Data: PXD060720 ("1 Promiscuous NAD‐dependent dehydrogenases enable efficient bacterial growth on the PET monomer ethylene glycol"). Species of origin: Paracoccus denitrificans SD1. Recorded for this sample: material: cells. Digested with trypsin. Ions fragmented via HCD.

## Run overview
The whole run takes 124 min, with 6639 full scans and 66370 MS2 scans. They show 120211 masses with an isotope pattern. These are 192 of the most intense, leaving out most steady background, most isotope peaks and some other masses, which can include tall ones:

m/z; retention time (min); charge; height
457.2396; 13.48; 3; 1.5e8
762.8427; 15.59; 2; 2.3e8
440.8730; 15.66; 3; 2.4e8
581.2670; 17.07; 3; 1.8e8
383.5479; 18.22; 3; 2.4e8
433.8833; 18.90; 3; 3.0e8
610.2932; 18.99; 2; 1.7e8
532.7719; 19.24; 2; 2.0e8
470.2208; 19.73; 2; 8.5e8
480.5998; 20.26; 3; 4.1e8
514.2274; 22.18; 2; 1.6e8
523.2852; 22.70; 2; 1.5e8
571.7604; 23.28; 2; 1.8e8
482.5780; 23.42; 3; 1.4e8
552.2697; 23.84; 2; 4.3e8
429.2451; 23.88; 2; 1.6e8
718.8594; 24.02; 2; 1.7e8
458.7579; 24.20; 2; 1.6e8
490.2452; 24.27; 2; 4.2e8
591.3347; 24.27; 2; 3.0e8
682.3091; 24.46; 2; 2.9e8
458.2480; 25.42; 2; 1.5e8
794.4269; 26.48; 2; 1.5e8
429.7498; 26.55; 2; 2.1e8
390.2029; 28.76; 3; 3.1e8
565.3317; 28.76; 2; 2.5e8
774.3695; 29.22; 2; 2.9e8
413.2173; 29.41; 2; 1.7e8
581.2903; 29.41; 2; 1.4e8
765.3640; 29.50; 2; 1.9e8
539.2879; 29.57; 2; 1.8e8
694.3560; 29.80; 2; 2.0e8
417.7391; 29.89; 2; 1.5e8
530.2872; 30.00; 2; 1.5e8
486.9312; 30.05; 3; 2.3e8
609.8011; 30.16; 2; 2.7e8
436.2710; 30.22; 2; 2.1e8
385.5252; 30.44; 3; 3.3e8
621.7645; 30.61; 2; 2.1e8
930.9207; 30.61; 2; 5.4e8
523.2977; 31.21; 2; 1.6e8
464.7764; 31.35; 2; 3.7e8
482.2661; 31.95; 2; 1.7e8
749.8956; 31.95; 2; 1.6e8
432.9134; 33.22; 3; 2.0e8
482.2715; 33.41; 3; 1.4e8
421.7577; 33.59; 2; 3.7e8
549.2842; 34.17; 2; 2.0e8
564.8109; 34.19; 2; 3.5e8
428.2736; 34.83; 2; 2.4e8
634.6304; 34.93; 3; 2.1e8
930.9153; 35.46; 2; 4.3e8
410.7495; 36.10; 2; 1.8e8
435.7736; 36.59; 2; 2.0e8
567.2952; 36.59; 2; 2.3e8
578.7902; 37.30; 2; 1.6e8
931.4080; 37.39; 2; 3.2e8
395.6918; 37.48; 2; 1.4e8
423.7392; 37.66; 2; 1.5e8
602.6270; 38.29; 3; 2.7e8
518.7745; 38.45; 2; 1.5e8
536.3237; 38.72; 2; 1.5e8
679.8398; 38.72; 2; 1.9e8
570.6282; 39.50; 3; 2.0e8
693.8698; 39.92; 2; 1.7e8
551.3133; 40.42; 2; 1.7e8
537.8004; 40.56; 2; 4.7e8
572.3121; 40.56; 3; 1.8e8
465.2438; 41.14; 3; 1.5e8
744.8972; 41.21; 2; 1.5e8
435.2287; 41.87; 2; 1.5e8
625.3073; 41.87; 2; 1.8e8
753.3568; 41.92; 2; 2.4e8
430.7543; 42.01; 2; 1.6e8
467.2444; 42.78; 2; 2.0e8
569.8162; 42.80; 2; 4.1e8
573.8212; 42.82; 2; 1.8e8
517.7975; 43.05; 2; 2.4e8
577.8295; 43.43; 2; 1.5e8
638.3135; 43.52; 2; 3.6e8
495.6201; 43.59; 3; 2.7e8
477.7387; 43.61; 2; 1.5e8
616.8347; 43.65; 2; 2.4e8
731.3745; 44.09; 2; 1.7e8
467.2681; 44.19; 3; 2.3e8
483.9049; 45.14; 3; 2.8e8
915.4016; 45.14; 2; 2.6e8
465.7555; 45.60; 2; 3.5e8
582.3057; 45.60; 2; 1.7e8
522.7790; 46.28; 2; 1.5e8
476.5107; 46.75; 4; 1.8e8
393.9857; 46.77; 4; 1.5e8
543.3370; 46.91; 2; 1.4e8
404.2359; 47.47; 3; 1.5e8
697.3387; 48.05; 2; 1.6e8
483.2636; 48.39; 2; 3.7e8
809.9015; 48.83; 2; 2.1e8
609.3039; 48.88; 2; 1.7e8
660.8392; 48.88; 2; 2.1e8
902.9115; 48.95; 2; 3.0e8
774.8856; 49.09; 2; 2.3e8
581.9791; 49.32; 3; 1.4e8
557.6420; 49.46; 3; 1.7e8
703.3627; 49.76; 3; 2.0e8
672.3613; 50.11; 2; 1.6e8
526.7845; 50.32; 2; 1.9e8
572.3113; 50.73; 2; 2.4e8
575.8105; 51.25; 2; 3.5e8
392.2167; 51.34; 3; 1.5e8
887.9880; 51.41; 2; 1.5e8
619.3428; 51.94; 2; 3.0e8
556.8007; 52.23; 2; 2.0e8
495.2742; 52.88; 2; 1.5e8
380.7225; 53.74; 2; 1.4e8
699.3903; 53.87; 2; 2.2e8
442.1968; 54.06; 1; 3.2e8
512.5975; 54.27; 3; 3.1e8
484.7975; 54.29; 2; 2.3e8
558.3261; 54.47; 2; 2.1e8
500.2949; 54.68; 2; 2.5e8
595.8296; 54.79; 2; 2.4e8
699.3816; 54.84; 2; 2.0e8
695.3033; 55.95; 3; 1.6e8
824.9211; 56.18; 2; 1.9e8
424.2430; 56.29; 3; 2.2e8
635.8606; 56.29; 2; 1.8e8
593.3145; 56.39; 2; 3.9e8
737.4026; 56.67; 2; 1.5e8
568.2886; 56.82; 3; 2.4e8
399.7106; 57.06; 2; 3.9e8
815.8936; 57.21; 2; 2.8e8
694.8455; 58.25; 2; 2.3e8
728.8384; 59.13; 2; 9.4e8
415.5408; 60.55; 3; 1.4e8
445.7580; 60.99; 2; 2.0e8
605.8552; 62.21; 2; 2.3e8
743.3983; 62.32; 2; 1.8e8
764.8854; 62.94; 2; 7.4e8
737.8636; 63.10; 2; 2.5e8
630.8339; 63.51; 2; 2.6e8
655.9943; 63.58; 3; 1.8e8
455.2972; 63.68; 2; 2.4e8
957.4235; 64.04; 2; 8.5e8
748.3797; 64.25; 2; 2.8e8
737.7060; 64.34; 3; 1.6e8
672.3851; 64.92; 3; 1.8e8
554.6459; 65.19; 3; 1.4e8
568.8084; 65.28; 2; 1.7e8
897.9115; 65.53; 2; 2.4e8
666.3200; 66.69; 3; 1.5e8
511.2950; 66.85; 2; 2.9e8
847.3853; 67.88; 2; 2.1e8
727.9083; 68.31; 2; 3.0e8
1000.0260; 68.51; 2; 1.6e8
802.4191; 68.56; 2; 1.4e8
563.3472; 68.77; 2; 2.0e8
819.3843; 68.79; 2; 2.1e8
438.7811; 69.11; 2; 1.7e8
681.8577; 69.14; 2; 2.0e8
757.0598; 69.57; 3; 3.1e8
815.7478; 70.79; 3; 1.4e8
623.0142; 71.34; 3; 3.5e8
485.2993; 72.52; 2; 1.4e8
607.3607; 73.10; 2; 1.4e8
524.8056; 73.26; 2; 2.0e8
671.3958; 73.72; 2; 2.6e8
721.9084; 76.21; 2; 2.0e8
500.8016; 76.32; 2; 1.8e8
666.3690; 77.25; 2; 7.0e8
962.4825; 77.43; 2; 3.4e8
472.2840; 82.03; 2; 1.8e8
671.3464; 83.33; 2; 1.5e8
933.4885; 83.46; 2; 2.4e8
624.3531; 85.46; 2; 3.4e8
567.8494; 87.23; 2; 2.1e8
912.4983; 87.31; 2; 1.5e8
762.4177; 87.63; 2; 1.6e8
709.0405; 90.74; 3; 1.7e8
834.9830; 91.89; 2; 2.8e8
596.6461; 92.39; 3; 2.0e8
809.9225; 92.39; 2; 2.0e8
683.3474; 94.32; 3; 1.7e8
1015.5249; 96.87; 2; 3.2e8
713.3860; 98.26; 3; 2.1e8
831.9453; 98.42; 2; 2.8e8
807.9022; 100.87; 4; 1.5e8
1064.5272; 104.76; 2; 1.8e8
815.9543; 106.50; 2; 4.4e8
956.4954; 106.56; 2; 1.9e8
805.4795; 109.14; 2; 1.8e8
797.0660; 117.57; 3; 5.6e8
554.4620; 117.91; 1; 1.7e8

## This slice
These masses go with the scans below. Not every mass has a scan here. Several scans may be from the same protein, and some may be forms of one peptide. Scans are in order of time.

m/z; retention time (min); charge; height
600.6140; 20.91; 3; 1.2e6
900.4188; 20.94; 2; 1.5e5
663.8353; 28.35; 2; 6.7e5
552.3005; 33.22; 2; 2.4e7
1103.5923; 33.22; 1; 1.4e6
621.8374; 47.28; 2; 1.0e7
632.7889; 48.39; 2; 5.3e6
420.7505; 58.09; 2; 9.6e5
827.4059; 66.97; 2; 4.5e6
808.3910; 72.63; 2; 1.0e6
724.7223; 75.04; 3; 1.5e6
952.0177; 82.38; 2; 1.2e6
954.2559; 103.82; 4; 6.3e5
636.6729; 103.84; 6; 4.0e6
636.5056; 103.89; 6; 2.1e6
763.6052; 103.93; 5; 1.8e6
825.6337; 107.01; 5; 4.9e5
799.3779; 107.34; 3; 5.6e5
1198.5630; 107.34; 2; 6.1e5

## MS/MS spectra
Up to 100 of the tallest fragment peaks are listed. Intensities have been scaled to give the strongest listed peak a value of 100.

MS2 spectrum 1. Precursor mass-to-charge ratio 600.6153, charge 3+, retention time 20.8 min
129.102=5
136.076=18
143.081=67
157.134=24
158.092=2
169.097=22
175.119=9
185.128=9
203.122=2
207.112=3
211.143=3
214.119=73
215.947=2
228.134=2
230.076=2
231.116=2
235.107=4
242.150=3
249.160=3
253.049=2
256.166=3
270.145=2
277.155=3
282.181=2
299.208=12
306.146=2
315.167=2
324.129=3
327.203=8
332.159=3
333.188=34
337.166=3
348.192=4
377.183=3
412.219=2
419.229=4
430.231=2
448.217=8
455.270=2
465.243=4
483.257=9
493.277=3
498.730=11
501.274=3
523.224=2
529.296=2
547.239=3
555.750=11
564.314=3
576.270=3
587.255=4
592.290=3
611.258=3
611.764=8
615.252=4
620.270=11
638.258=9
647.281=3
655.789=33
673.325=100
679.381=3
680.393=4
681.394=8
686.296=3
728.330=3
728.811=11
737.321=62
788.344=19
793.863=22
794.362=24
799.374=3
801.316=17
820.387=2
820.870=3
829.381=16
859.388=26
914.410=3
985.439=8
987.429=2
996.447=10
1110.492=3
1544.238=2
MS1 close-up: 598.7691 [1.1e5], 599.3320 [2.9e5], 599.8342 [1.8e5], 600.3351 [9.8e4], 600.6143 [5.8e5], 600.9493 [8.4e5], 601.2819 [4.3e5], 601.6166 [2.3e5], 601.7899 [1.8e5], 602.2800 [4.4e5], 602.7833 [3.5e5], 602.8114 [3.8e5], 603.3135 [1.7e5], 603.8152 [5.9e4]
Matched peaks:
y6 673.325
b3 214.119
b2 143.081
y13(2+) 737.321
y3 333.188
y12(2+) 655.789
y8 859.388
y14(2+) 13C 794.362
internal AL-CO 157.134
y14(2+) 793.863
imm. Y 136.076
y15(2+) 829.381
a4 299.208
y10(2+) 555.750
y9(2+) 498.730
y13-NH3(2+) 728.811
y11(2+) 620.270
y9 996.447
internal AL 185.128
y1 175.119
y4 448.217
b4 327.203
internal YA 235.107
internal AALY 419.229
internal ALY 348.192
y12-NH3(2+) 647.281
y5 576.270
internal LY 277.155
y15-NH3(2+) 820.870
y10 1110.492
y6(2+) 337.166
internal LY-CO 249.160
y10-NH3(2+) 547.239
internal YA-CO 207.112
internal HAD 324.129
internal AAL 256.166
y1-NH3 158.092
Leading candidate: AAALYAENHADPQDGTR [0.99]
Source protein: SAM-dependent methyltransferase (Pden_2584, A1B577)

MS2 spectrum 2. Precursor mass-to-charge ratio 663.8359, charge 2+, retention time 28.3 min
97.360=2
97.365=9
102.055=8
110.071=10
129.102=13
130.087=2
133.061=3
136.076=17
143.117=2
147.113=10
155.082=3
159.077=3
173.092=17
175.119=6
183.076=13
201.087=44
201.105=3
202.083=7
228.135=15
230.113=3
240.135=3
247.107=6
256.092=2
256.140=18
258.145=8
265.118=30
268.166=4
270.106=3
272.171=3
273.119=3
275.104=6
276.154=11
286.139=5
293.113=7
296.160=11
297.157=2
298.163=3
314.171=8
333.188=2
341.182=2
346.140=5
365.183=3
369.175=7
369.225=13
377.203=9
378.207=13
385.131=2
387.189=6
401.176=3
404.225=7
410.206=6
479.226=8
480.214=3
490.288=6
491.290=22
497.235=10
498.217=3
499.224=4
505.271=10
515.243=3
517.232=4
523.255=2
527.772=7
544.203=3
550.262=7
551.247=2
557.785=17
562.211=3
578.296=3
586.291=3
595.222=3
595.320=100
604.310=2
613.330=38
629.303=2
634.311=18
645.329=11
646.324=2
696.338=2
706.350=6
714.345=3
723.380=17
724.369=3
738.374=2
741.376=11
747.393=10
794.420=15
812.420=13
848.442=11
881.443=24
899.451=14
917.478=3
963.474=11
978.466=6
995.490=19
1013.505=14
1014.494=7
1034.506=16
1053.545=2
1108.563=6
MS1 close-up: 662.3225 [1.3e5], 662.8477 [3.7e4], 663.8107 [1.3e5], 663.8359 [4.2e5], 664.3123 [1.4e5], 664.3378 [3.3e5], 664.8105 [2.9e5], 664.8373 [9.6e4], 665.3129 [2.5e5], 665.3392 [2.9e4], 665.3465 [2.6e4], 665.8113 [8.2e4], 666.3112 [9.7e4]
Matched peaks: -
Leading candidate: not identified
Seems to contain ions of: EYADTLETAGTR [z=2] - y1 175.119, b2 293.113, y3 333.188, y4 404.225, y5 505.271, y6 634.311, y8 848.442, y9 963.474, y10 1034.506

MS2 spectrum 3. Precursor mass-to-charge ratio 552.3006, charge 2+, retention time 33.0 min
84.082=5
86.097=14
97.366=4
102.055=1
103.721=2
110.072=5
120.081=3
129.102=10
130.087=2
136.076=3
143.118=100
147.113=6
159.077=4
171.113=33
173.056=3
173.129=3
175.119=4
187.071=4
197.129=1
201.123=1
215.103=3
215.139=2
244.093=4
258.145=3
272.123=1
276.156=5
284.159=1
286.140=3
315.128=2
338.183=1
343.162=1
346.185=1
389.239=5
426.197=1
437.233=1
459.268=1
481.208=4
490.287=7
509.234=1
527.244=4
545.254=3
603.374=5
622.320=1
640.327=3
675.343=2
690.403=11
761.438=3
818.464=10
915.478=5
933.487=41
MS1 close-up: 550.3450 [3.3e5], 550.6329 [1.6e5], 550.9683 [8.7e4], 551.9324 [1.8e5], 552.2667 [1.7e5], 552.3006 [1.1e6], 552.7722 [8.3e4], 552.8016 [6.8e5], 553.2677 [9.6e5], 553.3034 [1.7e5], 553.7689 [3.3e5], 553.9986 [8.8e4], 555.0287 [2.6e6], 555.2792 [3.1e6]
Matched peaks:
a2 143.118
y9 933.487
b2 171.113
imm. L/I 86.097
y6 690.403
y1-H2O 129.102
y8 818.464
y4 490.287
y1 147.113
y3 389.239
y9-H2O 915.478
imm. K-NH3 84.082
y2 276.156
y5 603.374
internal DGA 244.093
internal AS 159.077
a3 258.145
internal VD 215.103
internal SL-CO 173.129
b3 286.140
internal DG 173.056
y7 761.438
internal LT 215.139
y1-NH3 130.087
internal SL 201.123
b4 343.162
internal LT-H2O 197.129
imm. E 102.055
internal VDG 272.123
Leading candidate: AVDGASLTIEK [0.99]
Source protein: Amino acid/amide ABC transporter ATP-binding protein 1, HAAT family (Pden_3931, A1B903)

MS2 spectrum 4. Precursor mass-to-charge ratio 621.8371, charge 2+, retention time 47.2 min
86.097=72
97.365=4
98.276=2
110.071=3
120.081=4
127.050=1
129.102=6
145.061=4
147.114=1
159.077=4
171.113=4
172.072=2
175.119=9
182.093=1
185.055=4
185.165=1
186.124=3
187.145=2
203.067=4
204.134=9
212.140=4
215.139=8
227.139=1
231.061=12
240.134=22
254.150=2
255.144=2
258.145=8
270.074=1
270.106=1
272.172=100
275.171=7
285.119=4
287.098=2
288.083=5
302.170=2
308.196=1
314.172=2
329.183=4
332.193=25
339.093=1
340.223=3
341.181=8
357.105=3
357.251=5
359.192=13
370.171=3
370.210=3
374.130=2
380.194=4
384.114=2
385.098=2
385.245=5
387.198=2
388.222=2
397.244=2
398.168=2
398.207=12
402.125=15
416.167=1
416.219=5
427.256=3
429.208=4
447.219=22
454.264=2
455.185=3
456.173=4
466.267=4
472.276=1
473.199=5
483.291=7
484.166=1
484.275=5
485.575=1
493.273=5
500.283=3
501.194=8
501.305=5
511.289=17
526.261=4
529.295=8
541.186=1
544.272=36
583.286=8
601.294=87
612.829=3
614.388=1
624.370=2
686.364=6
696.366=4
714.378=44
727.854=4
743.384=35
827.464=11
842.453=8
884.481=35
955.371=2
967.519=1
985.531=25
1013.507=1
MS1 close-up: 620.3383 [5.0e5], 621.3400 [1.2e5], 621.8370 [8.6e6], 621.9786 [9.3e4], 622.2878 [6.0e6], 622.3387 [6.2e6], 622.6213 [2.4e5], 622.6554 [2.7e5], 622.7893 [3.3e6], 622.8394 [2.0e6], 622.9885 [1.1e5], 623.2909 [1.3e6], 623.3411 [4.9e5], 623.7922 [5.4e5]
Matched peaks:
y7 601.294
imm. L/I 86.097
y8 714.378
y6 544.272
y10 884.481
y4 332.193
y11 985.531
b3-H2O 240.134
y5 447.219
b6-H2O 511.289
b4 359.192
b5-H2O 398.207
y9 827.464
y2 204.134
b4-H2O 341.181
b6 529.295
internal IT 215.139
b3 258.145
y3 275.171
y1-H2O 129.102
a6 501.305
internal ITGL 385.245
y11(2+) 493.273
internal GL 171.113
internal TG 159.077
b2 145.061
y2-H2O 186.124
prec-H2O(2+) 612.829
internal PN(deam)GAG 398.168
b7-H2O 624.370
internal IT-CO 187.145
internal SIT 302.170
y1 147.114
b2-H2O 127.050
y11-H2O 967.519
Leading candidate: GSITGLIGPN(deam)GAGK [0.99]
Source protein: Amino acid/amide ABC transporter ATP-binding protein 1, HAAT family (Pden_3931, A1B903)

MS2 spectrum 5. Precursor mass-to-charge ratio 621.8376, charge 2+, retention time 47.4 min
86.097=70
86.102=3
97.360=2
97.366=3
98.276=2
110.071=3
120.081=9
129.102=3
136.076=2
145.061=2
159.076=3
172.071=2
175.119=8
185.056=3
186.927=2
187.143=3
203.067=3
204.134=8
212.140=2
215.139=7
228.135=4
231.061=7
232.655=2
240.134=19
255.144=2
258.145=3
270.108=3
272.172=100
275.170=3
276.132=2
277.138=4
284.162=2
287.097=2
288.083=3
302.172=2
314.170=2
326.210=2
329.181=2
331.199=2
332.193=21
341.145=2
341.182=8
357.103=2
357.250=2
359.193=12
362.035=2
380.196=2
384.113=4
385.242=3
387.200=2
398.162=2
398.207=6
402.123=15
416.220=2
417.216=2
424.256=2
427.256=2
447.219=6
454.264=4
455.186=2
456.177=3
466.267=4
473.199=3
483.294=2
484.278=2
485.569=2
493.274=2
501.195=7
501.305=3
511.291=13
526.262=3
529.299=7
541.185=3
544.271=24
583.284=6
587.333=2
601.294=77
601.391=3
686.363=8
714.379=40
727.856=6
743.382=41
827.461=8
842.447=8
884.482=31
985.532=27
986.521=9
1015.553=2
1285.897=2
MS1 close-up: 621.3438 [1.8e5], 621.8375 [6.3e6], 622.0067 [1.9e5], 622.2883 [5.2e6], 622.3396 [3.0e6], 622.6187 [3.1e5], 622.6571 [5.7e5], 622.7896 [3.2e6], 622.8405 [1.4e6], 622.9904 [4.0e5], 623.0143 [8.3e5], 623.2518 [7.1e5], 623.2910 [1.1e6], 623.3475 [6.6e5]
The same precursor as scan 4 and at about the same time. Recurring here: scan 4's y5, y6, y7, y8, y9, y10, y11 and y11(2+).
Matched peaks:
y7 601.294
imm. L/I 86.097
y8 714.379
y10 884.482
y11 985.532
y6 544.271
y4 332.193
b3-H2O 240.134
b6-H2O 511.291
b4 359.193
y9 827.461
b4-H2O 341.182
y2 204.134
internal IT 215.139
b6 529.299
y5 447.219
b5-H2O 398.207
internal TG 159.076
a6 501.305
y1-H2O 129.102
b3 258.145
internal GPN(deam) 270.108
internal ITGL 385.242
y3 275.170
internal IT-CO 187.143
internal SIT-H2O 284.162
y11(2+) 493.274
b2 145.061
internal PN(deam)GA 341.145
internal SIT 302.172
a4 331.199
Leading candidate: GSITGLIGPN(deam)GAGK [0.99]
Source protein: Amino acid/amide ABC transporter ATP-binding protein 1, HAAT family (Pden_3931, A1B903)

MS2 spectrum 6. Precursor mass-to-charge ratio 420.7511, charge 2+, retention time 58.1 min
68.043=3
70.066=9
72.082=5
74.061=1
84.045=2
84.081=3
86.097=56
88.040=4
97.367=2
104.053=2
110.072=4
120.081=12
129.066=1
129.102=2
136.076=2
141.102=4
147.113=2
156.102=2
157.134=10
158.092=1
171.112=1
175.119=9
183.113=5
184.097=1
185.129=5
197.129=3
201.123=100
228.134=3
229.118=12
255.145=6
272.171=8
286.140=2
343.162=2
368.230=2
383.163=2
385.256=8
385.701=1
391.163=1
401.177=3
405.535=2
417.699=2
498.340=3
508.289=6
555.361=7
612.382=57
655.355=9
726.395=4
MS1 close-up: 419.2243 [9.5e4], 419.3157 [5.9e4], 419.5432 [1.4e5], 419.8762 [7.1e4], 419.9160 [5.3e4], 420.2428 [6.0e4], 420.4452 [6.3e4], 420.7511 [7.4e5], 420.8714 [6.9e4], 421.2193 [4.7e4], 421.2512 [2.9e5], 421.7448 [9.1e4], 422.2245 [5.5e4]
Matched peaks:
a2 201.123
y6 612.382
imm. L/I 86.097
b2 229.118
imm. P 70.066
y1 175.119
y2 272.171
y3 385.256
y5 555.361
y2-NH3 255.145
a1 88.040
y4 498.340
internal LGG 228.134
y3-NH3 368.230
b3 286.140
b4 343.162
y1-NH3 158.092
internal LG 171.112
Leading candidate: DLGGLLPR [0.99]
Source protein: SAM-dependent methyltransferase (Pden_2584, A1B577)

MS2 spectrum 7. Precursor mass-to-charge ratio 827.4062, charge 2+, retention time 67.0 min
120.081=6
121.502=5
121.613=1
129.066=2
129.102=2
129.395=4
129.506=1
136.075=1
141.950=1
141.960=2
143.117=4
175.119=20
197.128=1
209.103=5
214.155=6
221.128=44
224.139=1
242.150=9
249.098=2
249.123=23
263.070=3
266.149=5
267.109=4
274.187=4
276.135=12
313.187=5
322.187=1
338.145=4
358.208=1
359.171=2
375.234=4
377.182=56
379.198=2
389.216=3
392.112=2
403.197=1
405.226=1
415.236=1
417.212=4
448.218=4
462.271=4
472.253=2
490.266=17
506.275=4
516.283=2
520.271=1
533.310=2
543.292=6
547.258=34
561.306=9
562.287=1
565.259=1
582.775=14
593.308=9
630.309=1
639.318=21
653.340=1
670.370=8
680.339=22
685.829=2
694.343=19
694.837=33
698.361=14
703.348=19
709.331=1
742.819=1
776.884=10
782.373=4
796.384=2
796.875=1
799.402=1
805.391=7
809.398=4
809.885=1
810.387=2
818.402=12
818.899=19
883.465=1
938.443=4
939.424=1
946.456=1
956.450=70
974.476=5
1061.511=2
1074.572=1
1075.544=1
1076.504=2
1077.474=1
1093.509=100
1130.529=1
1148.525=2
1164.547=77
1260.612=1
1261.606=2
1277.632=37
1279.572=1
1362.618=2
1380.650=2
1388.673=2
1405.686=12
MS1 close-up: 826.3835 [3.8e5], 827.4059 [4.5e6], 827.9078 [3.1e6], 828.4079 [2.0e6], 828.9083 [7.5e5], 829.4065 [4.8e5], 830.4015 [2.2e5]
Matched peaks:
y9 1093.509
y10 1164.547
y8 956.450
b3 377.182
a2 221.128
y11 1277.632
y9(2+) 547.258
y12-NH3(2+) 694.837
b2 249.123
y6 680.339
y11(2+) 639.318
y1 175.119
prec-NH3(2+) 818.899
y12(2+) 703.348
y12-H2O(2+) 694.343
b4 490.266
b6 698.361
y10(2+) 582.775
y12 1405.686
prec-H2O(2+) 818.402
internal FQ 276.135
y13(2+) 776.884
b5 561.306
y5 593.308
internal QL 242.150
a6 670.370
internal QL-CO 214.155
b5-H2O 543.292
imm. F 120.081
b8 974.476
internal AH 209.103
internal QLA 313.187
a4 462.271
b7-H2O 809.398
y4 506.275
y8-H2O 938.443
y2 274.187
internal AHE 338.145
internal HE 267.109
y3 375.234
internal FQL 389.216
a5 533.310
b3-H2O 359.171
b9 1061.511
internal HE-H2O 249.098
y11-NH3 13C 1261.606
b4-H2O 472.253
y12-NH3 1388.673
b12-H2O 1362.618
internal LAH 322.187
y11-NH3 1260.612
b10-H2O 1130.529
y8-NH3 939.424
y3-NH3 358.208
b11 1279.572
y11-H2O(2+) 630.309
Leading candidate: TFQLAHEFSSMTVR [0.99]
Source protein: Amino acid/amide ABC transporter ATP-binding protein 1, HAAT family (Pden_3931, A1B903)

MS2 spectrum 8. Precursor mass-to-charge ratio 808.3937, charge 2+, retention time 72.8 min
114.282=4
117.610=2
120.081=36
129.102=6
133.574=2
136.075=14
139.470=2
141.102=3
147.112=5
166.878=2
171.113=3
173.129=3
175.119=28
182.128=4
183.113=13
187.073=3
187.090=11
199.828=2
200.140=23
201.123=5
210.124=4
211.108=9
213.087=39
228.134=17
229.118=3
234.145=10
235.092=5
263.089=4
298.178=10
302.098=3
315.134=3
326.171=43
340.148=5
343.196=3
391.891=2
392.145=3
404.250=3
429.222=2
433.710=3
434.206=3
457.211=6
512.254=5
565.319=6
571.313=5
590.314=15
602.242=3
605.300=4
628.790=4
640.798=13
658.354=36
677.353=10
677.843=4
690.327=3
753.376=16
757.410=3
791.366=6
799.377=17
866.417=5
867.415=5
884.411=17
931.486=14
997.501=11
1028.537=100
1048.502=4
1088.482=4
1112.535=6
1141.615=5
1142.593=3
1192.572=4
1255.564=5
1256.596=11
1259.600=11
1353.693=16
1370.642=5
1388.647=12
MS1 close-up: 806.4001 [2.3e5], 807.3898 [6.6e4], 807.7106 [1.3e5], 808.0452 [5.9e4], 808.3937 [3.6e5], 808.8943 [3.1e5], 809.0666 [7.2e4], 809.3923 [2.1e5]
Matched peaks:
y10 1028.537
internal PDL 326.171
y6 658.354
y1 175.119
prec-H2O(2+) 799.377
y13 1353.693
y9 931.486
y13(2+) 677.353
internal LPS 298.178
internal MPDL 457.211
a2 235.092
y11(2+) 571.313
y11 1141.615
b2 263.089
y7 757.410
Leading candidate: MMPDLPSSVPGLTDR [0.95]
Source protein: SAM-dependent methyltransferase (Pden_2584, A1B577)
Likely co-fragmented peptide: QVEFDIMYGEGISK [z=2] - y1 147.112, b2 228.134, y2 234.145, y4 404.250, y6 590.314, y7 753.376, y9 997.501, y10 1112.535, y11 1259.600, y12 1388.647

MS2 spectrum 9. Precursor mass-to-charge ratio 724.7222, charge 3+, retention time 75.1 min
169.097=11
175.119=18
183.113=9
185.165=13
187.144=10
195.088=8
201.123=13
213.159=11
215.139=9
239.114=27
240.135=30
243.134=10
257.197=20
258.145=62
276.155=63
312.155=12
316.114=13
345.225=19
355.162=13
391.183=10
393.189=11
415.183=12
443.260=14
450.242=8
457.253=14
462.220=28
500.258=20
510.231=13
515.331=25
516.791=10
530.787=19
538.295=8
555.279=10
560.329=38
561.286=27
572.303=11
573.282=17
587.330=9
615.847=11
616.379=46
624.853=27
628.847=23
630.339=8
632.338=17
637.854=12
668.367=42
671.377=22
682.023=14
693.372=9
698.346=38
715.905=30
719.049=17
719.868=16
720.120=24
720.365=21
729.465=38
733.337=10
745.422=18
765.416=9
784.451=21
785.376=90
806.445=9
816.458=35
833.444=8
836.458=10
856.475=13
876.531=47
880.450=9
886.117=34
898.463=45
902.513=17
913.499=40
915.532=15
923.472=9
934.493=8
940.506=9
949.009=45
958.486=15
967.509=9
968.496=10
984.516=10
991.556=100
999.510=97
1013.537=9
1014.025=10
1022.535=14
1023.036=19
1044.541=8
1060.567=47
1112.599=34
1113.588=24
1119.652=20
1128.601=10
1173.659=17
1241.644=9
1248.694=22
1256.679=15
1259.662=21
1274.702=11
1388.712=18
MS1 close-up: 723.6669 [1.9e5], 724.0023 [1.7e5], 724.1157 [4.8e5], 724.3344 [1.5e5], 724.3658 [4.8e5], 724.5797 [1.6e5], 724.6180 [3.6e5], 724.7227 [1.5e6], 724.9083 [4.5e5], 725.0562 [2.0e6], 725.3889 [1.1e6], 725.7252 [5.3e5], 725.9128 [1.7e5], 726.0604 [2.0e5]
Matched peaks:
y9 999.510
y7 785.376
y2 276.155
y2-H2O 258.145
b9 1060.567
y8 898.463
b17(2+) 949.009
b8 913.499
y6 698.346
y10 1112.599
y4 462.220
y5 561.286
b11-H2O(2+) 628.847
b6 671.377
y11 1259.662
b7 784.451
y9(2+) 500.258
b2 257.197
y18(2+) 13C 1023.036
b9(2+) 530.787
y12 1388.712
prec-NH3(3+) 719.049
b10 1173.659
y17(2+) 958.486
b11-H2O 1256.679
b4 443.260
y18(2+) 1022.535
b8(2+) 457.253
y18(3+) 682.023
internal ADE 316.114
internal IS 201.123
b11(2+) 637.854
internal ADEV 415.183
y7(2+) 393.189
b11 1274.702
b5 572.303
internal LT-CO 187.144
y18-NH3(2+) 1014.025
y3 391.183
b5-NH3 555.279
internal LE 243.134
internal LT 215.139
b10(2+) 587.330
b18(2+) 1013.537
y8-H2O 880.450
y11-H2O 1241.644
b14(2+) 806.445
internal IS-H2O 183.113
y11(2+) 630.339
Leading candidate: KKADEVLEFLTISHVADEK [0.99]
Source protein: Amino acid/amide ABC transporter ATP-binding protein 1, HAAT family (Pden_3931, A1B903)
Likely co-fragmented peptide: VLALAHAPEPEQVALTDALGR [z=3] - y1 175.119, b2 213.159, y3 345.225, y6 632.338, y7 745.422, y8 816.458, b9 902.513, y9 915.532, b11 1128.601

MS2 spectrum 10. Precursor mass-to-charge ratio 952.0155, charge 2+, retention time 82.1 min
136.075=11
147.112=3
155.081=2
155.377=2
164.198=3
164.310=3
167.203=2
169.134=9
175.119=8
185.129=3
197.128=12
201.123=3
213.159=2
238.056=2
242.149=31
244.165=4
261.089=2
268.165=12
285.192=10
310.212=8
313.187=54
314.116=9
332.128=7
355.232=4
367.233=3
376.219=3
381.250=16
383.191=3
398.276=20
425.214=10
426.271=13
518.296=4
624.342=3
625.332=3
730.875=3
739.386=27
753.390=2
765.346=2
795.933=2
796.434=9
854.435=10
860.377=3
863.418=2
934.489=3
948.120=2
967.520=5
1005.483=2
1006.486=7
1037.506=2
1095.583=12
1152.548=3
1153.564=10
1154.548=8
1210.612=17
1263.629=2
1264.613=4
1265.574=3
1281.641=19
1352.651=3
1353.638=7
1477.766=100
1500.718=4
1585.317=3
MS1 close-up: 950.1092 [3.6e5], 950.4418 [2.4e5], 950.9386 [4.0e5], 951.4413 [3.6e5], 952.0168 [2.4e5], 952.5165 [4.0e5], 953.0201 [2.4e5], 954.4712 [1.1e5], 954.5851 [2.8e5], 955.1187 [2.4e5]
Matched peaks:
y13 1477.766
b4 313.187
b3 242.149
y13(2+) 739.386
a5 398.276
y11 1281.641
y10 1210.612
internal ALPV 381.250
b5 426.271
internal PV 197.128
y9 1095.583
internal PVA 268.165
imm. Y 136.075
a4 285.192
y7 854.435
y3 425.214
internal PV-CO 169.134
y1 175.119
internal LPV 310.212
y8 967.520
internal GLAL 355.232
y11-NH3 1264.613
internal PVAD 383.191
internal TV 201.123
y5 625.332
internal LA 185.129
y13-NH3(2+) 730.875
y14(2+) 795.933
y11-H2O 1263.629
y6 753.390
Leading candidate: AGLALPVADQITQTVSYR [0.99]
Source protein: SAM-dependent methyltransferase (Pden_2584, A1B577)

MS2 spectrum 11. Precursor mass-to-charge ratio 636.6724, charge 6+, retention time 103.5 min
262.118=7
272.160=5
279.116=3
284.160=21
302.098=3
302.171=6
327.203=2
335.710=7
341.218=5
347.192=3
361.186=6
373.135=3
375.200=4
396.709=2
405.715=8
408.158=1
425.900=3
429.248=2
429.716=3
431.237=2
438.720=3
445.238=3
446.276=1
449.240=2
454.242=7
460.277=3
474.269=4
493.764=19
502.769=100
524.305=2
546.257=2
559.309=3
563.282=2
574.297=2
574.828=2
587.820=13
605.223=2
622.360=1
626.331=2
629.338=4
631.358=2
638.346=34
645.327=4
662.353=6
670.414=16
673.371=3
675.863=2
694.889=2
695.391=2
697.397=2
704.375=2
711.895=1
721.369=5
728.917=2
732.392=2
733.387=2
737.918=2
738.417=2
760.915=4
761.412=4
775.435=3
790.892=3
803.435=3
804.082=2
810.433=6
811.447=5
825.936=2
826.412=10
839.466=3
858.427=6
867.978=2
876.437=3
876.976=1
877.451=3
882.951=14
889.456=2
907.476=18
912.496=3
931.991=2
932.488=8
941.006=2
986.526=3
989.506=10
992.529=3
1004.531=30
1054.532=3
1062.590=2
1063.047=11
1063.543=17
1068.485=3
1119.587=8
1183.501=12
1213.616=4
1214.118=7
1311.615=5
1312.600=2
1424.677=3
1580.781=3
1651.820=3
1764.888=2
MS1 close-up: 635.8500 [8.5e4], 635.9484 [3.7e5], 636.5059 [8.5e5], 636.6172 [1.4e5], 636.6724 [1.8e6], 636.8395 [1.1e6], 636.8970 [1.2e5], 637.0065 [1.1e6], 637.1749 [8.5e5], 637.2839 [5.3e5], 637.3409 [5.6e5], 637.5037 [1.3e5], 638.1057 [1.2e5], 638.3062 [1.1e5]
Matched peaks:
y8(2+) 502.769
y11(2+) 638.346
y8 1004.531
b3-H2O 284.160
y8-H2O(2+) 493.764
y7 907.476
y10(2+) 587.820
y6(2+) 405.715
internal FN 262.118
y7(2+) 454.242
b24(2+) 13C 1214.118
internal FNV 361.186
y6 810.433
b3 302.171
b6 662.353
internal ITG 272.160
internal VIAG 341.218
internal PPHELF 721.369
b6-NH3 645.327
internal LFNV 474.269
b24(2+) 1213.616
y11-H2O(2+) 629.338
internal LFN 375.200
y9(2+) 559.309
internal GED 302.098
y8-H2O 986.526
internal AGED 373.135
y11(3+) 425.900
y5 673.371
y7-H2O(2+) 445.238
b7 775.435
y12(2+) 13C 695.391
b5-NH3 546.257
internal PPHEL 574.297
internal NVI 327.203
b4 449.240
y7-H2O 889.456
b5 563.282
y12(2+) 694.889
y3 431.237
y6-H2O(2+) 396.709
Leading candidate: STLFNVIAGVLKPTSGHVTMAGEDITGLPPHELFHK picked at isotope +1 [0.90]
Source protein: Amino acid/amide ABC transporter ATP-binding protein 1, HAAT family (Pden_3931, A1B903)

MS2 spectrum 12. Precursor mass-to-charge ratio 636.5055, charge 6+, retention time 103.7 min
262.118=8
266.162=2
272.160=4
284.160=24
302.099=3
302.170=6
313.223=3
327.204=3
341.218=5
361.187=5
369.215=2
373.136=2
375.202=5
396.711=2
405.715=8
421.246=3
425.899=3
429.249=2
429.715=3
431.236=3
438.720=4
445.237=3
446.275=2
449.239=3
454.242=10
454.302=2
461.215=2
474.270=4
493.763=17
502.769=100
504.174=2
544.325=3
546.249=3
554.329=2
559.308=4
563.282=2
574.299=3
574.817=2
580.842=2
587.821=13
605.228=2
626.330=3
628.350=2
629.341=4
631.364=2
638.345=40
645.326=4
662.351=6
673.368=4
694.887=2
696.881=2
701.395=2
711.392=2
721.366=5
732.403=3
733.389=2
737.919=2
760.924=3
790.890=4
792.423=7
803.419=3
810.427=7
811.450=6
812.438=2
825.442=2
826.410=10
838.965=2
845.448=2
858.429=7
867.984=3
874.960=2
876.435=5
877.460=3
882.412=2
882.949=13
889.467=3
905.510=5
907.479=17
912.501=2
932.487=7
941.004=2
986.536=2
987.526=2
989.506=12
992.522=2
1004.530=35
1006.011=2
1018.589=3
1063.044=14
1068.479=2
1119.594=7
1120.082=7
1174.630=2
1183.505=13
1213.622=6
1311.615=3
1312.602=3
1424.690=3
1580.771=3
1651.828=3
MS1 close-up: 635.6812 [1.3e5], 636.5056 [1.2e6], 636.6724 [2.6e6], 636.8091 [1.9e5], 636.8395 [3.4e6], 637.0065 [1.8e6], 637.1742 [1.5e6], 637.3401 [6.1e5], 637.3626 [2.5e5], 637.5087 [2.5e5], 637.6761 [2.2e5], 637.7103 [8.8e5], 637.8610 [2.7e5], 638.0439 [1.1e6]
Matched peaks:
y8(2+) 502.769
y11(2+) 638.345
y8 1004.530
b3-H2O 284.160
y7 907.479
y8-H2O(2+) 493.763
y10(2+) 587.821
y7(2+) 454.242
y6(2+) 405.715
internal FN 262.118
y6 810.427
b3 302.170
b6 662.351
b24(2+) 1213.622
internal FNV 361.187
internal PPHELF 721.366
internal LFN 375.202
internal VIAG 341.218
internal LFNV 474.270
y11-H2O(2+) 629.341
y9(2+) 559.308
y5 673.368
internal ITG 272.160
b6-NH3 645.326
y11(3+) 425.899
y7-H2O(2+) 445.237
internal GED 302.099
internal PPHEL 574.299
y3 431.236
b4 449.239
y4 544.325
internal NVI 327.204
y7-H2O 889.467
a4 421.246
internal AGED 373.136
y2-H2O 266.162
internal TGLP 369.215
b5 563.282
y6-H2O(2+) 396.711
y10 1174.630
y12(2+) 694.887
internal PPHE 461.215
Leading candidate: STLFNVIAGVLKPTSGHVTMAGEDITGLPPHELFHK [0.90]
Source protein: Amino acid/amide ABC transporter ATP-binding protein 1, HAAT family (Pden_3931, A1B903)

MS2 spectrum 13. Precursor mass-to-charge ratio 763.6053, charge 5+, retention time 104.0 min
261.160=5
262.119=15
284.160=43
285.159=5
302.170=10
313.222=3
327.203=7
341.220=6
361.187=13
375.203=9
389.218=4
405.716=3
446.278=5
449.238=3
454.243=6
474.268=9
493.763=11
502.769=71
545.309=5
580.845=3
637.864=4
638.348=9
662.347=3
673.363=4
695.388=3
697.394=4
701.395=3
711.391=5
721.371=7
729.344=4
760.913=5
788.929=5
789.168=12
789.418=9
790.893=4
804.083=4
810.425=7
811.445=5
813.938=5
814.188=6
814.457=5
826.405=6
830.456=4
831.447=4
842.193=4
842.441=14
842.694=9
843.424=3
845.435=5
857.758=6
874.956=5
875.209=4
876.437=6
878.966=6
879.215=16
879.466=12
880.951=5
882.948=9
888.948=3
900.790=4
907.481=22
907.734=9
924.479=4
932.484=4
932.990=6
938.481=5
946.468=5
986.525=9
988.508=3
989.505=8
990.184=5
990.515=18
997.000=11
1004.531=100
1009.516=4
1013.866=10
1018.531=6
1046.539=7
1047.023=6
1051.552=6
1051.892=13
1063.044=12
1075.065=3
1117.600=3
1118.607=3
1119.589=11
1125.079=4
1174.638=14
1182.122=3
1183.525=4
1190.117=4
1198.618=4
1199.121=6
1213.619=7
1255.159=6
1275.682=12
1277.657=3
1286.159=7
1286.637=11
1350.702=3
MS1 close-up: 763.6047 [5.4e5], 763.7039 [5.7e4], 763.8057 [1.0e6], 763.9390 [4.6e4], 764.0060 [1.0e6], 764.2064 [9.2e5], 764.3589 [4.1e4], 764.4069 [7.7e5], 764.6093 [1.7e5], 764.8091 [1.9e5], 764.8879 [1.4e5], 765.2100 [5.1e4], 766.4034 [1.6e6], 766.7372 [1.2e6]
Same neutral mass as scan 12, in a different charge state and at about the same time. Recurring here: that scan's y6, y6(2+), y7, y7(2+), y8, y8(2+), y10 and y11(2+).
Matched peaks:
y8 1004.531
y8(2+) 502.769
b3-H2O 284.160
y7 907.481
internal FN 262.119
y10 1174.638
internal FNV 361.187
y30(3+) 13C 1051.892
y11 1275.682
y18(2+) 997.000
y8-H2O(2+) 493.763
b3 302.170
y29(3+) 1013.866
internal LFNV 474.268
y11(2+) 638.348
internal LFN 375.203
y8-H2O 986.525
y6 810.425
b24(2+) 1213.619
internal PPHELF 721.371
internal NVI 327.203
y19(2+) 1046.539
y24(3+) 857.758
internal VIAG 341.220
y7(2+) 454.243
y30(3+) 1051.552
internal LF 261.160
y17(2+) 946.468
y15(2+) 845.435
y16(2+) 880.951
y28(3+) 990.184
y5 673.363
y6(2+) 405.716
b6 662.347
b4 449.238
y9 13C 1118.607
y9 1117.600
Leading candidate: STLFNVIAGVLKPTSGHVTMAGEDITGLPPHELFHK [0.99]
Source protein: Amino acid/amide ABC transporter ATP-binding protein 1, HAAT family (Pden_3931, A1B903)

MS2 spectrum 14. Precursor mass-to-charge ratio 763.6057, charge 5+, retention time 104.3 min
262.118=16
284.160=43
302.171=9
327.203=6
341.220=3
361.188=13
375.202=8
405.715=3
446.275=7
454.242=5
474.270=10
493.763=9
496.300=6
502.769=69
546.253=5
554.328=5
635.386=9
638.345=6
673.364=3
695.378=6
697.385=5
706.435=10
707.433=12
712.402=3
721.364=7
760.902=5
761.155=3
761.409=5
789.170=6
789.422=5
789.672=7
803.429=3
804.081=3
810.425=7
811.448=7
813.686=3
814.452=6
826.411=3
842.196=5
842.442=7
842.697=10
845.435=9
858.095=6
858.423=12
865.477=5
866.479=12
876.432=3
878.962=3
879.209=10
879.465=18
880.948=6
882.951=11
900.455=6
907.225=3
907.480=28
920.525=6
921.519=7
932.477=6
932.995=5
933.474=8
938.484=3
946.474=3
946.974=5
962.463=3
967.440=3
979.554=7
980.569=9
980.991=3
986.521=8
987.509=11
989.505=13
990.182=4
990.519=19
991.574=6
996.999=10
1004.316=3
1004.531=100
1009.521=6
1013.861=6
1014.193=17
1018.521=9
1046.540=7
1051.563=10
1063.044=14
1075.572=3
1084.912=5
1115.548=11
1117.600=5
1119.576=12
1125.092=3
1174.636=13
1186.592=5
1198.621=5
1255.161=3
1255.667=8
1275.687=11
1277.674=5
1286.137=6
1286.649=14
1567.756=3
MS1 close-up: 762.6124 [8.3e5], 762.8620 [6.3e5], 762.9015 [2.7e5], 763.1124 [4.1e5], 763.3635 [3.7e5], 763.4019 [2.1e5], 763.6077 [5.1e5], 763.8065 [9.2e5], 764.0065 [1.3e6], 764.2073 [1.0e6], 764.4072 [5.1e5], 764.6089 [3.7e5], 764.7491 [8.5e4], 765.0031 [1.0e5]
Same precursor as scan 13 and at about the same time. Shared peaks include that scan's y15(2+), y16(2+), y17(2+), y18(2+), y19(2+), y28(3+), y29(3+) and y30(3+).
Matched peaks:
y8 1004.531
y8(2+) 502.769
b3-H2O 284.160
y7 907.480
y29(3+) 13C 1014.193
internal FN 262.118
y24(2+) 13C 1286.649
internal FNV 361.188
y10 1174.636
y8-NH3 987.509
y11 1275.687
internal LFNV 474.270
y18(2+) 996.999
y30(3+) 1051.563
b3 302.171
y15(2+) 845.435
y8-H2O(2+) 493.763
internal LFN 375.202
y8-H2O 986.521
y6 810.425
internal PPHELF 721.364
y19(2+) 1046.540
y16(2+) 880.948
internal NVI 327.203
y11(2+) 638.345
y24(2+) 1286.137
y29(3+) 1013.861
y25(3+) 900.455
b5-NH3 546.253
y9 1117.600
y17(2+) 13C 946.974
y7(2+) 454.242
y28(3+) 990.182
internal VIAG 341.220
y17(2+) 946.474
y6(2+) 405.715
y5 673.364
Leading candidate: STLFNVIAGVLKPTSGHVTMAGEDITGLPPHELFHK [0.99]
Source protein: Amino acid/amide ABC transporter ATP-binding protein 1, HAAT family (Pden_3931, A1B903)

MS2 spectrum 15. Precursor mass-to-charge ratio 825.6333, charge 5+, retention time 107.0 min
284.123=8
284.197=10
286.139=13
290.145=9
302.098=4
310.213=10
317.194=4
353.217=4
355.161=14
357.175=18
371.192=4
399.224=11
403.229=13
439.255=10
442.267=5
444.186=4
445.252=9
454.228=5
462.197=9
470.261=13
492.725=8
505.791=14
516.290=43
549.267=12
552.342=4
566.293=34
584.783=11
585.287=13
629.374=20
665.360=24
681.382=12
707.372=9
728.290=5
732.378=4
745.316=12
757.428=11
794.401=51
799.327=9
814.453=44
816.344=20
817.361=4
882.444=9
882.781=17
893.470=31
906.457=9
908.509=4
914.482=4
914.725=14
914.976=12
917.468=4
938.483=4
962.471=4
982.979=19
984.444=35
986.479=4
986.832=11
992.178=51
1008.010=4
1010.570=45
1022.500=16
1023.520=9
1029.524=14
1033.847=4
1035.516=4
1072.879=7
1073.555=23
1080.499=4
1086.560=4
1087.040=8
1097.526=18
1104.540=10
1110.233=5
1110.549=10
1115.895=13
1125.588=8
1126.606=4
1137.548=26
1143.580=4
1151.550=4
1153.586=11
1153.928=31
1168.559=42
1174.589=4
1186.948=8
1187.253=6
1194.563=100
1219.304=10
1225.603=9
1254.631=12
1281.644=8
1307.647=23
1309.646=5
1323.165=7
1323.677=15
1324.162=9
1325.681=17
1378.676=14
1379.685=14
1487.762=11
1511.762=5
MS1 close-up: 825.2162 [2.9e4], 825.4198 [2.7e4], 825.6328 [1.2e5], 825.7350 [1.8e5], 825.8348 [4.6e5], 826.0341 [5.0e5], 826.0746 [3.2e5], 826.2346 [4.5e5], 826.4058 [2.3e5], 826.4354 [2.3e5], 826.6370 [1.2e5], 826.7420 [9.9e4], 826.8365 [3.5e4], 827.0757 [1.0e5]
Matched peaks:
y28(3+) 992.178
y10 1010.570
y8 814.453
y5 516.290
y32(3+) 13C 1153.928
y6 629.374
internal VADA 357.175
y13 1325.681
y10(2+) 505.791
internal ADAP 355.161
b5 470.261
y31(3+) 1115.895
internal VAD 286.139
y12 1254.631
internal PVLELE 681.382
y28(2+) 1487.762
y7 757.428
y32(3+) 1153.586
b4 399.224
internal PVLE 439.255
internal PVL 310.213
b3 284.197
y4 445.252
y11 1125.588
internal DAP 284.123
y30(3+) 1072.879
y14 1511.762
a5 442.267
y3 317.194
b9 908.509
internal PVLEL 552.342
Leading candidate: IVADAPVLELEPGAHDLVIHAMALHWAEDPVGQIAQAAR [0.99]
Source protein: SAM-dependent methyltransferase (Pden_2584, A1B577)
Likely co-fragmented peptide: EFANPGEAPAIAIGDEVEVYLDR [z=3] - y2 290.145, y3 403.229, b4 462.197, y4 566.293, y5 665.360, b7 745.316, y6 794.401, y7 893.470, b10 984.444, b11 1097.526, y9 1137.548, b12 1168.559, y10 1194.563, b13 1281.644, y11 1307.647

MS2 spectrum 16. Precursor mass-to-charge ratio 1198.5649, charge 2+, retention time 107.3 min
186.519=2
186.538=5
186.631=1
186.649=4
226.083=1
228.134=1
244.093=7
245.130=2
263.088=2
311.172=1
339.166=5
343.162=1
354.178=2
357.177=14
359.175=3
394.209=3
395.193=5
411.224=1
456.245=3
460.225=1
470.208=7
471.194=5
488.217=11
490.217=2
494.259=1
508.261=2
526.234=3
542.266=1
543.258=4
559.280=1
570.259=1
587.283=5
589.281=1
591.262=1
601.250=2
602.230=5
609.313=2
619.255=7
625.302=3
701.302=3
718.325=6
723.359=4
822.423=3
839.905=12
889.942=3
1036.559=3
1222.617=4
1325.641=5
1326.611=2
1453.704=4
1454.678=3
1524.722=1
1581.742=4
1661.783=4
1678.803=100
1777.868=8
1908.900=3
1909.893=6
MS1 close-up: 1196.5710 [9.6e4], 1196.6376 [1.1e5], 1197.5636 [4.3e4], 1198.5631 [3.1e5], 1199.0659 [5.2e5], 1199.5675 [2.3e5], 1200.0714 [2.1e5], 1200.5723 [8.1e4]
Matched peaks:
y15 1678.803
b3 357.177
y15(2+) 839.905
b4 488.217
y16 1777.868
b2 244.093
b5 619.255
b4-H2O 470.208
b6 718.325
y17 13C 1909.893
b5-NH3 602.230
b3-H2O 339.166
y11 1325.641
b4-NH3 471.194
y12 1453.704
y14 1581.742
y15-NH3 1661.783
y5 723.359
y10 1222.617
b6-NH3 701.302
y8 1036.559
y17 1908.900
internal NLM 359.175
y6 822.423
internal NLMM 490.217
b5-H2O 601.250
internal MM 263.088
internal PGAQ 354.178
y4 609.313
y3 508.261
internal LM 245.130
a4 460.225
y13 1524.722
internal NL 228.134
b2-H2O 226.083
a5 591.262
Leading candidate: ENLMMVPGAQCGETLVNTWFR [0.90]
Source protein: Amino acid/amide ABC transporter ATP-binding protein 1, HAAT family (Pden_3931, A1B903)

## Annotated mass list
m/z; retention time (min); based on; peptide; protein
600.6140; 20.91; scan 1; AAALYAENHADPQDGTR; SAM-dependent methyltransferase (A1B577)
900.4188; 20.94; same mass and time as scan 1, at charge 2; AAALYAENHADPQDGTR; SAM-dependent methyltransferase (A1B577)
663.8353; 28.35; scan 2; not assigned; -
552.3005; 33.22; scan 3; AVDGASLTIEK; Amino acid/amide ABC transporter ATP-binding protein 1, HAAT family (A1B903)
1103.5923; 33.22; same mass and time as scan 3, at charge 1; AVDGASLTIEK; Amino acid/amide ABC transporter ATP-binding protein 1, HAAT family (A1B903)
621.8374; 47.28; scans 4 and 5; GSITGLIGPN(deam)GAGK; Amino acid/amide ABC transporter ATP-binding protein 1, HAAT family (A1B903)
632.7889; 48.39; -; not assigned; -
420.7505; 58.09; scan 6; DLGGLLPR; SAM-dependent methyltransferase (A1B577)
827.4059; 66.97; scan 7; TFQLAHEFSSMTVR; Amino acid/amide ABC transporter ATP-binding protein 1, HAAT family (A1B903)
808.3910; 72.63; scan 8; MMPDLPSSVPGLTDR; SAM-dependent methyltransferase (A1B577)
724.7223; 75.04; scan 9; KKADEVLEFLTISHVADEK; Amino acid/amide ABC transporter ATP-binding protein 1, HAAT family (A1B903)
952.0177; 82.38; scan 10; AGLALPVADQITQTVSYR; SAM-dependent methyltransferase (A1B577)
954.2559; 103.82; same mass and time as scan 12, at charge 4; STLFNVIAGVLKPTSGHVTMAGEDITGLPPHELFHK; Amino acid/amide ABC transporter ATP-binding protein 1, HAAT family (A1B903)
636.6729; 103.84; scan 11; STLFNVIAGVLKPTSGHVTMAGEDITGLPPHELFHK picked at isotope +1; Amino acid/amide ABC transporter ATP-binding protein 1, HAAT family (A1B903)
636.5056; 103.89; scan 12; STLFNVIAGVLKPTSGHVTMAGEDITGLPPHELFHK; Amino acid/amide ABC transporter ATP-binding protein 1, HAAT family (A1B903)
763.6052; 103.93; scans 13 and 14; STLFNVIAGVLKPTSGHVTMAGEDITGLPPHELFHK; Amino acid/amide ABC transporter ATP-binding protein 1, HAAT family (A1B903)
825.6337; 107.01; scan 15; IVADAPVLELEPGAHDLVIHAMALHWAEDPVGQIAQAAR; SAM-dependent methyltransferase (A1B577)
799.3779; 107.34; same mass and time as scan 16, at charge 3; ENLMMVPGAQCGETLVNTWFR; Amino acid/amide ABC transporter ATP-binding protein 1, HAAT family (A1B903)
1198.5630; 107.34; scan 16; ENLMMVPGAQCGETLVNTWFR; Amino acid/amide ABC transporter ATP-binding protein 1, HAAT family (A1B903)

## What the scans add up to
- Scans 1, 6, 8, 10 and 15: 5 peptides of SAM-dependent methyltransferase (Pden_2584, A1B577). These scans cover residues 1-15, 75-113, 161-186 and 220-236 of its 279 residues.
- Scans 3, 4, 5, 7, 9, 11, 12, 13, 14 and 16: 6 peptides of Amino acid/amide ABC transporter ATP-binding protein 1, HAAT family (Pden_3931, A1B903). These scans cover residues 25-85, 90-124 and 137-155 of its 301 residues.